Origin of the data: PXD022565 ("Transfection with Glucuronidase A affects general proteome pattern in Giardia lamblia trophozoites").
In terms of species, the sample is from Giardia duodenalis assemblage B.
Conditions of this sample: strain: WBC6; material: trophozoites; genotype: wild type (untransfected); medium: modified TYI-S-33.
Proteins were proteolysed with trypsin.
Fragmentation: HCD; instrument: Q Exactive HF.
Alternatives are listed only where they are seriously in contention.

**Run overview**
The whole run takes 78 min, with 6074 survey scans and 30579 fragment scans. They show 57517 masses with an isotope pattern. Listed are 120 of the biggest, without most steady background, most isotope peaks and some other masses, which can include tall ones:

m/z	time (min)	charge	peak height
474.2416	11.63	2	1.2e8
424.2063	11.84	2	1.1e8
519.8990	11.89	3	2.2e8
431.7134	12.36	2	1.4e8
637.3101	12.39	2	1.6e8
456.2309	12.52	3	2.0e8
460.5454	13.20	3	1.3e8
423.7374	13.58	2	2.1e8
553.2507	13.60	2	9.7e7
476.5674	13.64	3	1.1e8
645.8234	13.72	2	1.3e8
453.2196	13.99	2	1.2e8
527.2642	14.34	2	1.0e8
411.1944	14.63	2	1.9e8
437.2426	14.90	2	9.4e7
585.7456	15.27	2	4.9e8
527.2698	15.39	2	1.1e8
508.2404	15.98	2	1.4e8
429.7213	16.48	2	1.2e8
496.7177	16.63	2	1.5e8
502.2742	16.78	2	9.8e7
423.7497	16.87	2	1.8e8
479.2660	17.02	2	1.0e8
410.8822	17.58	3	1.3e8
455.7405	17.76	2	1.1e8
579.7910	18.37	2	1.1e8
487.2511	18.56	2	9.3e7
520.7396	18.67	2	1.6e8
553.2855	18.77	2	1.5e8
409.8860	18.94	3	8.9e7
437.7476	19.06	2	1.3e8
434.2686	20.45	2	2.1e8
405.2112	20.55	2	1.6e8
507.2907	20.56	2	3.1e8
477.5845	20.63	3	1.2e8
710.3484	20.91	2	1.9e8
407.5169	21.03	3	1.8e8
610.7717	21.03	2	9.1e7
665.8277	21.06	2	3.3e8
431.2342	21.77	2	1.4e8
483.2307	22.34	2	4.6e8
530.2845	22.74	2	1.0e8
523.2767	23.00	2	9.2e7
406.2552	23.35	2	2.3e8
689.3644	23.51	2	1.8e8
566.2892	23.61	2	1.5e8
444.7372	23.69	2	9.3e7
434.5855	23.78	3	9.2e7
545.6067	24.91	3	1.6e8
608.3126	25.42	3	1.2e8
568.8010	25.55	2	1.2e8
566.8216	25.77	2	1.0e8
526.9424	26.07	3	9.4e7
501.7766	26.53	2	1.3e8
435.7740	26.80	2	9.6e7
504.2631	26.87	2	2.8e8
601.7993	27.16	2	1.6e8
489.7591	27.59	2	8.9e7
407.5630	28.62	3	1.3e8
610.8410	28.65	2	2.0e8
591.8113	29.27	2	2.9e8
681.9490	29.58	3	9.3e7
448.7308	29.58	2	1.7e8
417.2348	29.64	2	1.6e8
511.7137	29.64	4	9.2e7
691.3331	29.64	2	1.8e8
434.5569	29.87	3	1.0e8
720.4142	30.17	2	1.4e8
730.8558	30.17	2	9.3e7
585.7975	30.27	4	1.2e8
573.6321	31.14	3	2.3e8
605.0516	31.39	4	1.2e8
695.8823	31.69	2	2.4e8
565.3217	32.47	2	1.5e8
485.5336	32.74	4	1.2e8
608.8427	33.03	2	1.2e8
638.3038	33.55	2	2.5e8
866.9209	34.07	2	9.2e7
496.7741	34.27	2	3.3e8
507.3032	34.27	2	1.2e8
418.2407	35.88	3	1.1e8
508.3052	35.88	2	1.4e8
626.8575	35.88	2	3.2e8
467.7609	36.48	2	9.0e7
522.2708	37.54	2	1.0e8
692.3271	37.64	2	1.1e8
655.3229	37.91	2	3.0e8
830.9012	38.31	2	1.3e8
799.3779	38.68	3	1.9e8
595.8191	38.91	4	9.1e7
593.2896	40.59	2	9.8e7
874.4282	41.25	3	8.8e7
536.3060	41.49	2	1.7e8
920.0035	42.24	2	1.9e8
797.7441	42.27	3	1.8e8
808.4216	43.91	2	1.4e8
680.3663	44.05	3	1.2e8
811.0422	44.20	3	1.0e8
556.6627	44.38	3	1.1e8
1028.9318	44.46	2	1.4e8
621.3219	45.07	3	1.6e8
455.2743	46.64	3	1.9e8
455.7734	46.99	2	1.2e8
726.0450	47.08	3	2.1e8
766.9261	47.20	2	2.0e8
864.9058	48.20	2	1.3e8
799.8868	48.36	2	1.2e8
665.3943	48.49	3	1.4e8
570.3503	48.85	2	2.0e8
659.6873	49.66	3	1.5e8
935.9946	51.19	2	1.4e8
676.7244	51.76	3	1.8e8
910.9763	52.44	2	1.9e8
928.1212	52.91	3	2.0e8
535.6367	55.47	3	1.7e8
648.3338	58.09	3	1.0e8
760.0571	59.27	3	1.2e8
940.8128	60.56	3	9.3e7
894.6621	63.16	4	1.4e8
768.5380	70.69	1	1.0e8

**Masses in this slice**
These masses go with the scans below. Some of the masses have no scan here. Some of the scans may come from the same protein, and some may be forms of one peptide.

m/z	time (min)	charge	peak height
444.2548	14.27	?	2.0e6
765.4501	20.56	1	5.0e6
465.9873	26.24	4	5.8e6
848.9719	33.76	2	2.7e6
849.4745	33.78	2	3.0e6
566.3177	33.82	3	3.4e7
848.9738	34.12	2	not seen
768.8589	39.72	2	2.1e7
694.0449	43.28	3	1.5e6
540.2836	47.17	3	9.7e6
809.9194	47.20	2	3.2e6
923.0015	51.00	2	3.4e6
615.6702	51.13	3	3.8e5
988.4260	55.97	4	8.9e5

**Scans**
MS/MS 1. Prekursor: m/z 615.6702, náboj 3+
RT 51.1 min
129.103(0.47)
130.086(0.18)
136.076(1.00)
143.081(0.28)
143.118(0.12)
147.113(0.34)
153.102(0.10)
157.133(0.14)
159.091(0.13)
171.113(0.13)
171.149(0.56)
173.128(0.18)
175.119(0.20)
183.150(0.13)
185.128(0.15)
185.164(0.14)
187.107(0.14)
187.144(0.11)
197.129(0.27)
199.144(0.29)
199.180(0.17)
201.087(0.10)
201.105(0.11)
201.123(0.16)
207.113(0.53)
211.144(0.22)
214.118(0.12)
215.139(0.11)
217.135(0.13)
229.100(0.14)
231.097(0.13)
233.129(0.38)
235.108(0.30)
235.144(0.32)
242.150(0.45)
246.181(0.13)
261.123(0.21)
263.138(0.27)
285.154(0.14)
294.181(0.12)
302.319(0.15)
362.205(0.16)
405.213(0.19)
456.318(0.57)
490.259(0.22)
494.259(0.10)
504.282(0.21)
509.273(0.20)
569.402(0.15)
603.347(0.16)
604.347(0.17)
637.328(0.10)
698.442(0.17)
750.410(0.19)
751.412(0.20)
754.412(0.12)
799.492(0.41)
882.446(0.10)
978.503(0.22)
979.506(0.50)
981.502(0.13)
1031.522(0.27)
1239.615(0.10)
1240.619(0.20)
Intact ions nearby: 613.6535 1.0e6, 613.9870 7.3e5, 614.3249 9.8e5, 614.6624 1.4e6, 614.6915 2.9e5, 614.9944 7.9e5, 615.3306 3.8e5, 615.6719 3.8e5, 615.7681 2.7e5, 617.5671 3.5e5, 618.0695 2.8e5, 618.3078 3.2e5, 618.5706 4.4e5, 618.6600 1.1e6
Annotation:
456.318  y4
207.113  a2
129.103  y1-H2O
799.492  y7
147.113  y1
235.108  b2
405.213  b4
130.086  y1-NH3
698.442  y6
569.402  y5
285.154  internal-GAGV
246.181  y2
Top hit: SFIGAGVEADVTEIPLVK (highly likely)
Probably co-isolated: AAVVYVPYPMLQSFQK (3+), giving b2 143.081, b3 242.150, b5 504.282, y4 509.273, b6 603.347, y5 637.328, y6 750.410, y8 978.503

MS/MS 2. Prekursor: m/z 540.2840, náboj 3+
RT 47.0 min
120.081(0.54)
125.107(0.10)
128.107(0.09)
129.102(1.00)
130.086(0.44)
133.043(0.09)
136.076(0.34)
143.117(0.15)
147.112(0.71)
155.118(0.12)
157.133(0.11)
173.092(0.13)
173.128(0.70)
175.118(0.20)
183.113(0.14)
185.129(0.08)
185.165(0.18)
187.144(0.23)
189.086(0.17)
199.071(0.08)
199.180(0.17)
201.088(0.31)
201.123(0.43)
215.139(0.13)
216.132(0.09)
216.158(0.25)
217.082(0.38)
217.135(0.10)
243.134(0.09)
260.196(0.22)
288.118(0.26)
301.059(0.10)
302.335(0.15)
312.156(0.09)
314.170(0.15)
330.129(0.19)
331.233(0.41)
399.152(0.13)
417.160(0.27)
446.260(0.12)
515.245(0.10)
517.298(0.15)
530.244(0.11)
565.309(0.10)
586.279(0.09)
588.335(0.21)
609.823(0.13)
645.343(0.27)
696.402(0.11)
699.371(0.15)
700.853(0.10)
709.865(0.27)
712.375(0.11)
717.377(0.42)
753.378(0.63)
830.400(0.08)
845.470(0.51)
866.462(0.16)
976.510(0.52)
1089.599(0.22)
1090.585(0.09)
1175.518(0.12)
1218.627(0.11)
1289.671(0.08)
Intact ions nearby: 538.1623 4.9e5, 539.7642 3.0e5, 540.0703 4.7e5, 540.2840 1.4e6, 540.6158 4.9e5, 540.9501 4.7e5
Annotation:
129.102  y1-H2O
147.112  y1
173.128  a2
753.378  y14^2
976.510  y9
845.470  y8
130.086  y1-NH3
201.123  b2
717.377  y7
331.233  y3
217.082  internal-SE
201.088  internal-EA
645.343  y12^2
709.865  y13^2
417.160  internal-SEAE
288.118  internal-SEA
1089.599  y10
260.196  y2
588.335  y6
330.129  internal-EAE
189.086  internal-SE-CO
699.371  y7-H2O
314.170  internal-AEL
517.298  y5
183.113  b2-H2O
609.823  y11^2
173.092  internal-EA-CO
215.139  internal-EL-CO
446.260  y4
530.244  b5
157.133  internal-AL-CO
1218.627  y11
700.853  y13-H2O^2
312.156  b3-H2O
243.134  internal-EL
1289.671  y12
185.129  internal-AL
199.071  internal-SE-H2O
Top hit: LSEAELMKEAADALK (almost certain)

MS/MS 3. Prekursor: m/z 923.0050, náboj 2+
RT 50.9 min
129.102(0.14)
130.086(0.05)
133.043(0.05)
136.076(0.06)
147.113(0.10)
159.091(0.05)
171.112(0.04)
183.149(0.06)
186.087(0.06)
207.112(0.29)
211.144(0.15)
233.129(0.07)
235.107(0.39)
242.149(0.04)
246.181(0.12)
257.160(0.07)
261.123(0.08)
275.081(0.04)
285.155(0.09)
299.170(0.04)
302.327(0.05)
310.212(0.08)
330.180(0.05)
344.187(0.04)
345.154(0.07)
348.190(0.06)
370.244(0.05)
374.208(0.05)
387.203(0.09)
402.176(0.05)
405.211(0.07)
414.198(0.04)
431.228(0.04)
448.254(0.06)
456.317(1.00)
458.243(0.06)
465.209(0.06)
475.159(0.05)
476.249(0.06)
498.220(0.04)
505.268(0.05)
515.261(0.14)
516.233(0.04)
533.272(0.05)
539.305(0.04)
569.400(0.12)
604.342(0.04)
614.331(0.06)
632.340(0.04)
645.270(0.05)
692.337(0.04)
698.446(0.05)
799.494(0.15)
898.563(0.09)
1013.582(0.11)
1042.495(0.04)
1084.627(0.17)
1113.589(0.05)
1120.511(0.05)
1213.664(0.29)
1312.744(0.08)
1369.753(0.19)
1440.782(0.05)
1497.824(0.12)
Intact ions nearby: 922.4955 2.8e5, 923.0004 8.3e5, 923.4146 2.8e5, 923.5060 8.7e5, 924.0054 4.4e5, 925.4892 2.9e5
The same neutral mass as scan 1, in a different charge state and at about the same time. Shared peaks include that scan's b2, b4, y1, y2, y4, y5, y6 and y7.
Annotation:
456.317  y4
235.107  b2
207.112  a2
1213.664  y11
1369.753  y13
1084.627  y10
211.144  internal-IP
799.494  y7
515.261  b6-H2O
129.102  y1-H2O
246.181  y2
569.400  y5
1497.824  y15
1013.582  y9
147.113  y1
898.563  y8
285.155  internal-GAGV
387.203  b4-H2O
310.212  internal-PLV
1312.744  y12
405.211  b4
614.331  b7-H2O
186.087  internal-GAG
183.149  internal-IP-CO
458.243  b5-H2O
476.249  b5
348.190  b3
448.254  a5
533.272  b6
698.446  y6
1440.782  y14
130.086  y1-NH3
330.180  b3-H2O
171.112  internal-IG
632.340  b7
299.170  internal-IGAG
604.342  a7
242.149  internal-IGA
Top hit: SFIGAGVEADVTEIPLVK (almost certain)

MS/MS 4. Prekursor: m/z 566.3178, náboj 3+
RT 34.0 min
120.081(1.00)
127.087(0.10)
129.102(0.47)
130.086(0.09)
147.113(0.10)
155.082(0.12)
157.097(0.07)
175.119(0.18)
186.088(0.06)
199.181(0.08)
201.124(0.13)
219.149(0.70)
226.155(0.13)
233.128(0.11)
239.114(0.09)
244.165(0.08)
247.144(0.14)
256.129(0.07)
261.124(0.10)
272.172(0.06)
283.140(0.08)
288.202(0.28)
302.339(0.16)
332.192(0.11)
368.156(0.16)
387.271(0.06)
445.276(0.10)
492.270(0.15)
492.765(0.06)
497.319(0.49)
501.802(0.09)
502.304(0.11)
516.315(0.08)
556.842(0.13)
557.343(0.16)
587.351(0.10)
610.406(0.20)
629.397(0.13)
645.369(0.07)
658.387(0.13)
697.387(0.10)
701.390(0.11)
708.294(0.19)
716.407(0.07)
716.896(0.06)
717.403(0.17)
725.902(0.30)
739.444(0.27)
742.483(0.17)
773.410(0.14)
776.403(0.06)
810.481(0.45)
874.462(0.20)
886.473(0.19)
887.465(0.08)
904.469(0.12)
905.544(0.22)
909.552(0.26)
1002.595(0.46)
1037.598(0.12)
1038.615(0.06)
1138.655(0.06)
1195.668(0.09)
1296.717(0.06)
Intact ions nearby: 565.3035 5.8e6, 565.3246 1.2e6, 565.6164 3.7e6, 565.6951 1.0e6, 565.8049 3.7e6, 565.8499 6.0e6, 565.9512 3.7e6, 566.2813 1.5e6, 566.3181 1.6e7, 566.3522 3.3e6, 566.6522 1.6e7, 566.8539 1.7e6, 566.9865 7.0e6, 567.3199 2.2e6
Annotation:
120.081  immonium F
219.149  a2
497.319  y4
129.102  y1-H2O
810.481  y7
725.902  y14^2
739.444  y6
909.552  y8
610.406  y5
247.144  b2
226.155  y2-H2O
155.082  internal-GP
1037.598  y9
147.113  y1
127.087  internal-GP-CO
697.387  y13^2
130.086  y1-NH3
1195.668  y11
887.465  b9
244.165  y2
256.129  internal-GPT
1138.655  y10
716.896  y14-H2O^2
1296.717  y12
Top hit: VFGPTGTQVAELPRPK (almost certain)

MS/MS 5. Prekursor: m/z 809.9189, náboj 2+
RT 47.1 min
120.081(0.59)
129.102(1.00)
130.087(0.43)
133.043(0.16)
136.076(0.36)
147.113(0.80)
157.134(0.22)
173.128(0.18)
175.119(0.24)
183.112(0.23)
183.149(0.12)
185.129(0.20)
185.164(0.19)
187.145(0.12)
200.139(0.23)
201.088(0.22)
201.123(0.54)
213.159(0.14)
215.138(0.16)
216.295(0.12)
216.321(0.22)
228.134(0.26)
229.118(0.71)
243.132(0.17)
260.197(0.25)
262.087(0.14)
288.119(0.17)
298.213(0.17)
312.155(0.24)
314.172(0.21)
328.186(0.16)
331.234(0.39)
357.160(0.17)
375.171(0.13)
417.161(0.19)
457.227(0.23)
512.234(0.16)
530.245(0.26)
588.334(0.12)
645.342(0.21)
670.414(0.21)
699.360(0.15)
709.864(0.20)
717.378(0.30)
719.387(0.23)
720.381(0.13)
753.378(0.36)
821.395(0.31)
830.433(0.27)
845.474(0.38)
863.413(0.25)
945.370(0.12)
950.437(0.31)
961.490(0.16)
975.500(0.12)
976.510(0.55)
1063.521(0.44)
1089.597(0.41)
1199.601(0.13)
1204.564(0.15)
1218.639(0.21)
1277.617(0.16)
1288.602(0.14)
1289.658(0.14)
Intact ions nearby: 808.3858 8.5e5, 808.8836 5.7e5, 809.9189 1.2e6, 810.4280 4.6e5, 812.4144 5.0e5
The same neutral mass as scan 2, at another charge and at about the same time. The peaks in common include that scan's y7, y8, y9, y10, y11, y12^2, y13^2 and y14^2.
Annotation:
129.102  y1-H2O
147.113  y1
976.510  y9
201.123  b2
130.087  y1-NH3
1089.597  y10
331.234  y3
845.474  y8
753.378  y14^2
717.378  y7
530.245  b5
260.197  y2
312.155  b3-H2O
183.112  b2-H2O
645.342  y12^2
314.172  internal-AEL
1218.639  y11
709.864  y13^2
417.161  internal-SEAE
173.128  a2
288.119  internal-SEA
512.234  b5-H2O
699.360  y7-H2O
1288.602  b12
588.334  y6
Top hit: LSEAELMKEAADALK (almost certain)

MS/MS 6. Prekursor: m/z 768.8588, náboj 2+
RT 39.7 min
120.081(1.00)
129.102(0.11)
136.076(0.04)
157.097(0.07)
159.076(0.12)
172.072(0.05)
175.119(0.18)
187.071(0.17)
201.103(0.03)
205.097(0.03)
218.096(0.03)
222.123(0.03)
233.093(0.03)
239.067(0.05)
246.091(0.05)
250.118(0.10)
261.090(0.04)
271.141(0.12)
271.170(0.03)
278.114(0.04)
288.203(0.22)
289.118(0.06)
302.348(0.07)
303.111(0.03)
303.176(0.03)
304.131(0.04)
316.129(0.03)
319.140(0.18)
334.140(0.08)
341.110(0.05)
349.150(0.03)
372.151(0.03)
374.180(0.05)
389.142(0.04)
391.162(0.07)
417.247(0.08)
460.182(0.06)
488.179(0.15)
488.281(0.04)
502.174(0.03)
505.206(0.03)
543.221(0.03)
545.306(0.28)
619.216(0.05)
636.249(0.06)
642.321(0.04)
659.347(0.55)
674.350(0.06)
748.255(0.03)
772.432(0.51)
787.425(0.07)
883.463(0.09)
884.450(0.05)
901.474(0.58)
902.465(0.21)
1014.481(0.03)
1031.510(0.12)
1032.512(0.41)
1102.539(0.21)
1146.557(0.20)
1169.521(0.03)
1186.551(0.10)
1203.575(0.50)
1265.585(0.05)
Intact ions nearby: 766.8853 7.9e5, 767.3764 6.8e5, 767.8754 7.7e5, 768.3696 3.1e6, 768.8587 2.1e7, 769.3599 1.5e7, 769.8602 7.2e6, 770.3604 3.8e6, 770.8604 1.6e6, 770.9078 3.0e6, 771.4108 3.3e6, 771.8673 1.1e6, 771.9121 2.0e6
Annotation:
120.081  immonium F
901.474  y8
659.347  y6
772.432  y7
1203.575  y11
1032.512  y9
545.306  y5
288.203  y2
1146.557  y10
175.119  y1
319.140  internal-FGN
187.071  b2
488.179  b5-NH3
159.076  a2
1186.551  y11-NH3
883.463  y8-H2O
334.140  b3
417.247  y3
391.162  b4
636.249  b6
619.216  b6-NH3
246.091  internal-NM
884.450  y8-NH3
172.072  internal-GN
642.321  y6-NH3
488.281  y4
261.090  internal-ME
205.097  internal-FG
316.129  b3-H2O
218.096  internal-NM-CO
372.151  internal-NGAE
505.206  b5
748.255  b7-NH3
303.111  internal-GNM
Top hit: DAFGNMEINGAELR (almost certain)

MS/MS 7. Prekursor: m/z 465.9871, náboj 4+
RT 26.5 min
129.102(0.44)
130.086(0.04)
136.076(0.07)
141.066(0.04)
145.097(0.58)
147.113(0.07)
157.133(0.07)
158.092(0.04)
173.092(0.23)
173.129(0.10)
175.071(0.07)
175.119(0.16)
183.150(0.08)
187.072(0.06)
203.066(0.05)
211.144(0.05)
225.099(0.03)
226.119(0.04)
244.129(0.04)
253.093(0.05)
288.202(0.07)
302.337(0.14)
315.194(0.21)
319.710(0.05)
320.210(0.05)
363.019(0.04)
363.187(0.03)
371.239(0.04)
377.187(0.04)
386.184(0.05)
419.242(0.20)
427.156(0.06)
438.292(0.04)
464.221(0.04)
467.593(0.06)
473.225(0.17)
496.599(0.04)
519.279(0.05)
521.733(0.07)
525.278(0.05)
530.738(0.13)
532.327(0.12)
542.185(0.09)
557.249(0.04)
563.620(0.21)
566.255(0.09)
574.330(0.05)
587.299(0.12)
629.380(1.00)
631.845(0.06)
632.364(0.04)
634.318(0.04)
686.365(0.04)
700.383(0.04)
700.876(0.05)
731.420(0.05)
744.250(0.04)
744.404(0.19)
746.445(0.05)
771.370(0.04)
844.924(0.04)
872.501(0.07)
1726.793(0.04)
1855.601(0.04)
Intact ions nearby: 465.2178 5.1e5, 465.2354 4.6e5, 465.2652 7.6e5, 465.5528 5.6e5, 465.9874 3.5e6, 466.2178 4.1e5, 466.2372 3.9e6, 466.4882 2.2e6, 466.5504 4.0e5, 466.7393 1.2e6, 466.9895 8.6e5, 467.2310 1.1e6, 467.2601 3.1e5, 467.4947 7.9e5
Annotation:
629.380  y5
145.097  a2
173.092  b2
315.194  y5^2
563.620  y14^3
419.242  y3
744.404  y6
175.119  y1
587.299  y15^3
532.327  y4
183.150  internal-PL-CO
872.501  y7
175.071  internal-SS
288.202  y2
631.845  y10^2
427.156  internal-DSSH
187.072  internal-AD
253.093  internal-HD
203.066  internal-DS
211.144  internal-PL
525.278  y13^3
574.330  y9^2
844.924  y14^2
158.092  y1-NH3
700.383  y11^2
244.129  internal-KD
225.099  internal-SH
Top hit: TADSSHDFKKDPLMLR (almost certain)

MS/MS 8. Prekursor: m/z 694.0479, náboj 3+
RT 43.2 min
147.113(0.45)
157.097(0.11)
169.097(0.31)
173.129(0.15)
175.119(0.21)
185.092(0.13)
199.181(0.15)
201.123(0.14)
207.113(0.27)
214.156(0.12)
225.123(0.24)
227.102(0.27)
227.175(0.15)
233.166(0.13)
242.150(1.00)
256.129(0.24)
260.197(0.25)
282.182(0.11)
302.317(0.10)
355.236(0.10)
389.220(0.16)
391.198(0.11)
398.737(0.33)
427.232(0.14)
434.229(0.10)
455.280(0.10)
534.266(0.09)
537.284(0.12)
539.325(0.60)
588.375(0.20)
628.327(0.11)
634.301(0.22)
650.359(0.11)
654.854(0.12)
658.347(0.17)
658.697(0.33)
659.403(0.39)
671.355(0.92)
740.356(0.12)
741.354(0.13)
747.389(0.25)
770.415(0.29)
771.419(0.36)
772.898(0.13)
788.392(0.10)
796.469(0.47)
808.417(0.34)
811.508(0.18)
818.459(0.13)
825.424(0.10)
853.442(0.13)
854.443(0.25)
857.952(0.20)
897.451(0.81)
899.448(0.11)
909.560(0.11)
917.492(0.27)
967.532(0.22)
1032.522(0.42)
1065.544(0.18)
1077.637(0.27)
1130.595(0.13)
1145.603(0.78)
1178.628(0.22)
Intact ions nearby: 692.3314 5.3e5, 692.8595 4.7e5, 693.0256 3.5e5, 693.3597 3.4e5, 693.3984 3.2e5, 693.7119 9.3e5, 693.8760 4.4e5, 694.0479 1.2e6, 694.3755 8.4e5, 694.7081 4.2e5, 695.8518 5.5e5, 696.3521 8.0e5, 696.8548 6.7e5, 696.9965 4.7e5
Annotation: -
Top hit: none found
Seems to contain ions of: LQIDGLLAETADK (2+), giving y1 147.113, b2 242.150, b3 355.236, y6 634.301, y7 747.389, y9 917.492, y10 1032.522, y11 1145.603

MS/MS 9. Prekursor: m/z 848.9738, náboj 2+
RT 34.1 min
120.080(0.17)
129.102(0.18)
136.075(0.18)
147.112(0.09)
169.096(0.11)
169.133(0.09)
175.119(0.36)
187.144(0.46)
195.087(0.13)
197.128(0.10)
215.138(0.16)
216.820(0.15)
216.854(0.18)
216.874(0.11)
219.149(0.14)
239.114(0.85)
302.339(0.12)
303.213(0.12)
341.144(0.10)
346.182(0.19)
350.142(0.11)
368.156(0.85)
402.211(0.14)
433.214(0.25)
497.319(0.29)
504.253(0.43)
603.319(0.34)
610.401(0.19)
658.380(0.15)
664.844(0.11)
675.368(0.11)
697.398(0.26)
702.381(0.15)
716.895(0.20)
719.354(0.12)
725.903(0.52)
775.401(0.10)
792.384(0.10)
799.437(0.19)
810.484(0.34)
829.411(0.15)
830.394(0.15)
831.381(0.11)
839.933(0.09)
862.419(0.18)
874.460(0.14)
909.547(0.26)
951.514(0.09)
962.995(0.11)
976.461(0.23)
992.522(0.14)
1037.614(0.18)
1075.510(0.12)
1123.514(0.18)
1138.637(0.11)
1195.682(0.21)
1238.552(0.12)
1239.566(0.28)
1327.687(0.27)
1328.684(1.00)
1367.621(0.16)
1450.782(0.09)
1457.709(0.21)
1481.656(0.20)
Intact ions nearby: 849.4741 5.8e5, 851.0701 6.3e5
Same neutral mass as scan 4, in a different charge state and at about the same time. Shared peaks include scan 4's y5, y7, y8, y9, y10, y11, y13^2 and y14^2.
Annotation:
725.903  y14^2
810.484  y7
497.319  y4
697.398  y13^2
909.547  y8
1195.682  y11
716.895  y14-H2O^2
610.401  y5
799.437  y15^2
1037.614  y9
129.102  y1-H2O
120.080  immonium F
219.149  a2
1138.637  y10
147.112  y1
1450.782  y14
Top hit: VFGPTGTQVAELPRPK (almost certain)

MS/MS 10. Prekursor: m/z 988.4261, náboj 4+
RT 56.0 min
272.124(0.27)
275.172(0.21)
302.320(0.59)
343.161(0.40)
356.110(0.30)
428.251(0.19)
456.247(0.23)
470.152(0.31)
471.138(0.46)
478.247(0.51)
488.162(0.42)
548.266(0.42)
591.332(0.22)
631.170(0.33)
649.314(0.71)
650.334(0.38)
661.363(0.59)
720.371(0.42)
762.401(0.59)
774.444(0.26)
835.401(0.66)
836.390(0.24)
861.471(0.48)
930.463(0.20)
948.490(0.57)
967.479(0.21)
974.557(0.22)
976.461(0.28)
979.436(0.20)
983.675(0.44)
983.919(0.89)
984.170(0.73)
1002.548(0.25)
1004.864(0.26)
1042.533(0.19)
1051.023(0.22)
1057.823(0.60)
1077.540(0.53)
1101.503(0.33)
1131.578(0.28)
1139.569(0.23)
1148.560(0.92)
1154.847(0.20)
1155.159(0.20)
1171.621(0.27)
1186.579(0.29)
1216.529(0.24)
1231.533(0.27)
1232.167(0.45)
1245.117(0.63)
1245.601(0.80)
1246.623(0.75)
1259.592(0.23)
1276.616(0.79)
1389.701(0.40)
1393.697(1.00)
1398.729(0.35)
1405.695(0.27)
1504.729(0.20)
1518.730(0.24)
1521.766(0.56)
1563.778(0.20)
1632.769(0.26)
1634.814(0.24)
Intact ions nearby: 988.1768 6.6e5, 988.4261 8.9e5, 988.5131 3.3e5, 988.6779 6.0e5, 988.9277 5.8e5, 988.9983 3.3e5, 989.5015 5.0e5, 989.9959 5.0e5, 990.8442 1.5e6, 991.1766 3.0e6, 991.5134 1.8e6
Annotation:
1148.560  y10
983.919  p-NH3^4
1276.616  y11
984.170  p-NH3^4 13C
835.401  y7
1245.117  y21^2
1057.823  y27^3
948.490  y8
1077.540  y9
478.247  y4
471.138  b4-NH3
983.675  p-H2O^4
488.162  b4
720.371  y6
1389.701  y12
1101.503  y28^3
631.170  b5-NH3
470.152  b4-H2O
356.110  b3-NH3
976.461  y25^3
1231.533  y31^3
1632.769  y14
1004.864  b17-H2O^2
1518.730  y13
1259.592  y11-NH3
591.332  y5
930.463  y8-H2O
1154.847  y29^3
Top hit: QEDDC(+57.02)MDEDVSHPYYAAYKNEIQAELDEIATMR with an M+1 precursor (highly likely)

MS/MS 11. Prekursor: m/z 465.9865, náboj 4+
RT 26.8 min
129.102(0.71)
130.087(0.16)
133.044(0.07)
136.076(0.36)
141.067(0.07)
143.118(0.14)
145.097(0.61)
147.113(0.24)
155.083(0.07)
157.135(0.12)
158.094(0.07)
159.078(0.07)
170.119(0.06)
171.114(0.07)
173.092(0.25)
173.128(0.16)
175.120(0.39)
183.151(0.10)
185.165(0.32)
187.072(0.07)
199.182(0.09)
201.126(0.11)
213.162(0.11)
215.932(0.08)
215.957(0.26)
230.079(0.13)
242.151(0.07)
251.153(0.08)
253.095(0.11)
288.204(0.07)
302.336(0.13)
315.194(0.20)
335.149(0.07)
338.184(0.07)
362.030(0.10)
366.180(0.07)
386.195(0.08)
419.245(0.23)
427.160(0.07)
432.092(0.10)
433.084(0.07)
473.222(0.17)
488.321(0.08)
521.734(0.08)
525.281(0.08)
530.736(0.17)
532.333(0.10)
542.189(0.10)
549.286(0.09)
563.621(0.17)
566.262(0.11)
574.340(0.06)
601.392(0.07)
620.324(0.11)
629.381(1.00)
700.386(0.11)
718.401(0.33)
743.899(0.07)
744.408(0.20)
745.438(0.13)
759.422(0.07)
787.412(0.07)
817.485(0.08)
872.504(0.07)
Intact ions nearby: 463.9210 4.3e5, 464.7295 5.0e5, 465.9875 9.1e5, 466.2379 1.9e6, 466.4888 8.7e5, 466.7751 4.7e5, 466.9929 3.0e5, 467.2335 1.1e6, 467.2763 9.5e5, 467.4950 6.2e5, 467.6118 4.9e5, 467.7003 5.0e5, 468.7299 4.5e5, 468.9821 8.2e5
The same precursor as scan 7 and at about the same time. The peaks in common include that scan's y5, y5^2, y6, y7, y9^2, y11^2, y13^3 and y14^3.
Annotation:
629.381  y5
145.097  a2
175.120  y1
173.092  b2
419.245  y3
744.408  y6
315.194  y5^2
563.621  y14^3
700.386  y11^2
532.333  y4
525.281  y13^3
787.412  y13^2
155.083  b2-H2O
427.160  internal-DSSH
288.204  y2
872.504  y7
158.094  y1-NH3
743.899  y12^2
574.340  y9^2
Top hit: TADSSHDFKKDPLMLR (almost certain)

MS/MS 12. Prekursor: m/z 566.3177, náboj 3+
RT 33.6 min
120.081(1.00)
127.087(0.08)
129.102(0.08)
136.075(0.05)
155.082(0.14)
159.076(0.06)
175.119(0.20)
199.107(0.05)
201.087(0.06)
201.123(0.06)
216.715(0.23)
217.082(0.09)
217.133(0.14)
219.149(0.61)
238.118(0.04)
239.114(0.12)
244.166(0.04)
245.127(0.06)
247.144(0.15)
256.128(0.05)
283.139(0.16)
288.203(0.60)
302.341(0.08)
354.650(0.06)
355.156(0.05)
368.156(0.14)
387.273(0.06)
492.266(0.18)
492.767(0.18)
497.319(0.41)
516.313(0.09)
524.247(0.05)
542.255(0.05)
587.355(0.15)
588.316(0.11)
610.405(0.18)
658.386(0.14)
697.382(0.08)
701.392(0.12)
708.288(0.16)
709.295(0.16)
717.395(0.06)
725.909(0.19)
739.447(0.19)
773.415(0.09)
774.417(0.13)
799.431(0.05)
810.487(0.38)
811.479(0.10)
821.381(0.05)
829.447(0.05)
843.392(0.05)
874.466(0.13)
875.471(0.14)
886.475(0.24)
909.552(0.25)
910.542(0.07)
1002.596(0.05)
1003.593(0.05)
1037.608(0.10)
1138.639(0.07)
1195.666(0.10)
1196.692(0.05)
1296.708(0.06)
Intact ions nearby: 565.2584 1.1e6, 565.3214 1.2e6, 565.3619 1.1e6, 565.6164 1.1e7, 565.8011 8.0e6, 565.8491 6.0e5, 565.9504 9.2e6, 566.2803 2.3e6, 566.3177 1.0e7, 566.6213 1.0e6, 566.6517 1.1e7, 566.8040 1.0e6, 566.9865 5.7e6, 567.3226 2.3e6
Same precursor as scan 4 and at about the same time. Shared peaks include scan 4's y7, y8, y9, y10, y11, y12, y13^2 and y14^2.
Annotation:
120.081  immonium F
219.149  a2
497.319  y4
810.487  y7
909.552  y8
739.447  y6
725.909  y14^2
610.405  y5
247.144  b2
155.082  internal-GP
1037.608  y9
1195.666  y11
127.087  internal-GP-CO
697.382  y13^2
129.102  y1-H2O
1138.639  y10
201.087  internal-AE
1296.708  y12
717.395  y14-NH3^2
159.076  internal-TG
256.128  internal-GPT
199.107  internal-PT
799.431  y15^2
244.166  y2
238.118  internal-GPT-H2O
Top hit: VFGPTGTQVAELPRPK (almost certain)
Probably co-isolated: FPGQLNADLR (2+), giving y1 175.119, b2 245.127, y2 288.203, y6 701.392, y7 829.447, b8 843.392, y8 886.475

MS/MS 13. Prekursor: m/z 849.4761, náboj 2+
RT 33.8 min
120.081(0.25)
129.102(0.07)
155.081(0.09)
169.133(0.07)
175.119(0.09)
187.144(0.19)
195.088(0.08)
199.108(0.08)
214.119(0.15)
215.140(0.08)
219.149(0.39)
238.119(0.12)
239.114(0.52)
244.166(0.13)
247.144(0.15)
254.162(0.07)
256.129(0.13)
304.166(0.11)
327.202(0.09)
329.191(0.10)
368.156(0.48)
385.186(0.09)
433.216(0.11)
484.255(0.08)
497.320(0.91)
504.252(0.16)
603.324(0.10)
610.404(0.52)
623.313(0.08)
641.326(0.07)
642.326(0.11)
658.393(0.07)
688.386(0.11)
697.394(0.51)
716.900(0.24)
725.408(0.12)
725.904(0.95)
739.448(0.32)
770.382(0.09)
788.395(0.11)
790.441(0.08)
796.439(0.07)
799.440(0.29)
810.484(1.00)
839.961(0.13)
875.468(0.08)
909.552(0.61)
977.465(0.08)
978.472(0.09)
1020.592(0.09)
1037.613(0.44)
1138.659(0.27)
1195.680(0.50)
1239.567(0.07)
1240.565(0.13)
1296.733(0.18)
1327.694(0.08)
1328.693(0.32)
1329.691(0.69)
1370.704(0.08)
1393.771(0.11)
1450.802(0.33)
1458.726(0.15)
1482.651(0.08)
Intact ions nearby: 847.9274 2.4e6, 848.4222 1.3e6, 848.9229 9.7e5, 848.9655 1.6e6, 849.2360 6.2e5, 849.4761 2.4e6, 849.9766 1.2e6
Annotation:
810.484  y7
725.904  y14^2
497.320  y4
909.552  y8
610.404  y5
697.394  y13^2
1195.680  y11
1037.613  y9
219.149  a2
1450.802  y14
739.448  y6
799.440  y15^2
1138.659  y10
120.081  immonium F
716.900  y14-H2O^2
1296.733  y12
247.144  b2
839.961  p-H2O^2
256.129  internal-GPT
244.166  y2
238.119  internal-GPT-H2O
642.326  b7-H2O
688.386  y13-H2O^2
1393.771  y13
788.395  b8
304.166  b3
155.081  internal-GP
770.382  b8-H2O
1020.592  y9-NH3
484.255  b5-H2O
199.108  internal-PT
790.441  y15-H2O^2
129.102  y1-H2O
254.162  internal-PR
Top hit: VFGPTGTQVAELPRPK with an M+1 precursor (almost certain)

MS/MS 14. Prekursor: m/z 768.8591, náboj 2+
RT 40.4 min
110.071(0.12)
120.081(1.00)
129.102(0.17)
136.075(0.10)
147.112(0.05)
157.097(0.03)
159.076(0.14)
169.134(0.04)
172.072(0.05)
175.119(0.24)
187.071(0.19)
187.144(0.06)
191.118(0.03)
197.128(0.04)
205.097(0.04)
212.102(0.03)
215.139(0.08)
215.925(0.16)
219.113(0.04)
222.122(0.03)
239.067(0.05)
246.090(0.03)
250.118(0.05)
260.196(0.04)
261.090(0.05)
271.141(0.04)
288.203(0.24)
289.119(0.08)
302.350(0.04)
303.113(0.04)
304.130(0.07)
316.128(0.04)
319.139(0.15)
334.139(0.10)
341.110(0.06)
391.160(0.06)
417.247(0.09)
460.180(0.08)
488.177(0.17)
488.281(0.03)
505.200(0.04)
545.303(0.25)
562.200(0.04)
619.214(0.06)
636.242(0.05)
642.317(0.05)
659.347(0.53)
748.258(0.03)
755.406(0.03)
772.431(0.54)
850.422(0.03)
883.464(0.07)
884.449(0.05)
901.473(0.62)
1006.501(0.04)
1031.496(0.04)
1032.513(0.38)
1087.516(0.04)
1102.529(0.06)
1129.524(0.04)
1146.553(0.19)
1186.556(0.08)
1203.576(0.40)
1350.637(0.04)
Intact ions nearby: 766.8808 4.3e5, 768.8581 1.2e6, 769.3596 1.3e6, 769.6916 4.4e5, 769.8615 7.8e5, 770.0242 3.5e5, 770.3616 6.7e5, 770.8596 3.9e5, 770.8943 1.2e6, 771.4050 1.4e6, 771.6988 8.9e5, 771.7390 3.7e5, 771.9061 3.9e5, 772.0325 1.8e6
Same precursor as scan 6. Shared peaks include scan 6's y4, y5, y6, y7, y8, y9, y10 and y11.
Annotation:
120.081  immonium F
901.473  y8
772.431  y7
659.347  y6
1203.576  y11
1032.513  y9
545.303  y5
288.203  y2
175.119  y1
1146.553  y10
187.071  b2
488.177  b5-NH3
319.139  internal-FGN
159.076  a2
334.139  b3
417.247  y3
1186.556  y11-NH3
883.464  y8-H2O
391.160  b4
619.214  b6-NH3
642.317  y6-NH3
884.449  y8-NH3
636.242  b6
261.090  internal-ME
172.072  internal-GN
316.128  b3-H2O
1350.637  y12
303.113  internal-GNM
205.097  internal-FG
1129.524  y10-NH3
505.200  b5
219.113  internal-AF
246.090  internal-NM
488.281  y4
191.118  internal-AF-CO
755.406  y7-NH3
748.258  b7-NH3
Top hit: DAFGNMEINGAELR (almost certain)

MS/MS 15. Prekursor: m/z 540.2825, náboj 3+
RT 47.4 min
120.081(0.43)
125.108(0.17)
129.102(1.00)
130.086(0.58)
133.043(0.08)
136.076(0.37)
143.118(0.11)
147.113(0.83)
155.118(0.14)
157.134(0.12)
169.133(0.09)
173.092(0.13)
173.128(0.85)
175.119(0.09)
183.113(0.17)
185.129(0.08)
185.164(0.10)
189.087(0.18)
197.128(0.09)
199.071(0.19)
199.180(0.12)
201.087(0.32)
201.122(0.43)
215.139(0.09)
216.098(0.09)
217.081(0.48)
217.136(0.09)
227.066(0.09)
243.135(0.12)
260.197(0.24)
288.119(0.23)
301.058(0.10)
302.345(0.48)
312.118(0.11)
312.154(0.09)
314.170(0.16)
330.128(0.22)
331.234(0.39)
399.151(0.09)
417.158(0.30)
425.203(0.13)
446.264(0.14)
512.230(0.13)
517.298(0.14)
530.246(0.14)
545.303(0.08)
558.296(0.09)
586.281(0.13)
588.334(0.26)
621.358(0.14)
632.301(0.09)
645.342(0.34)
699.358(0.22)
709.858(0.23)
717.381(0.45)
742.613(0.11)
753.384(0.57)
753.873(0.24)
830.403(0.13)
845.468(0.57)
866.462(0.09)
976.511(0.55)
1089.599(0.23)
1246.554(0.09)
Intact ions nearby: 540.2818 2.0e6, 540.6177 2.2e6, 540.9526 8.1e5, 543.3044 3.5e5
Same neutral mass as scan 5, at another charge and at about the same time. Recurring here: that scan's y6, y7, y8, y9, y10, y12^2, y13^2 and y14^2.
Annotation:
129.102  y1-H2O
173.128  a2
147.113  y1
130.086  y1-NH3
845.468  y8
753.384  y14^2
976.511  y9
217.081  internal-SE
717.381  y7
201.122  b2
331.234  y3
645.342  y12^2
201.087  internal-EA
588.334  y6
260.197  y2
709.858  y13^2
1089.599  y10
288.119  internal-SEA
330.128  internal-EAE
199.071  internal-SE-H2O
189.087  internal-SE-CO
183.113  b2-H2O
314.170  internal-AEL
517.298  y5
446.264  y4
530.246  b5
512.230  b5-H2O
173.092  internal-EA-CO
243.135  internal-EL
157.134  internal-AL-CO
312.118  internal-EAE-H2O
312.154  b3-H2O
215.139  internal-EL-CO
545.303  y10^2
185.129  internal-AL
Top hit: LSEAELMKEAADALK (almost certain)

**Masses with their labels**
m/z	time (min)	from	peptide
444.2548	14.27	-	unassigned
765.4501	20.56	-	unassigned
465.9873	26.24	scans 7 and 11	TADSSHDFKKDPLMLR
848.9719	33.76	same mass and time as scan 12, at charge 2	VFGPTGTQVAELPRPK
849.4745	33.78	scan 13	VFGPTGTQVAELPRPK with an M+1 precursor
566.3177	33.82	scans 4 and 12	VFGPTGTQVAELPRPK
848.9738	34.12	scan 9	VFGPTGTQVAELPRPK
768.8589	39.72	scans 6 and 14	DAFGNMEINGAELR
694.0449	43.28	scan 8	unassigned
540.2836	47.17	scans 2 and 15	LSEAELMKEAADALK
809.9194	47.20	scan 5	LSEAELMKEAADALK
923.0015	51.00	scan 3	SFIGAGVEADVTEIPLVK
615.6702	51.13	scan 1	SFIGAGVEADVTEIPLVK
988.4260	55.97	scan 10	QEDDC(+57.02)MDEDVSHPYYAAYKNEIQAELDEIATMR with an M+1 precursor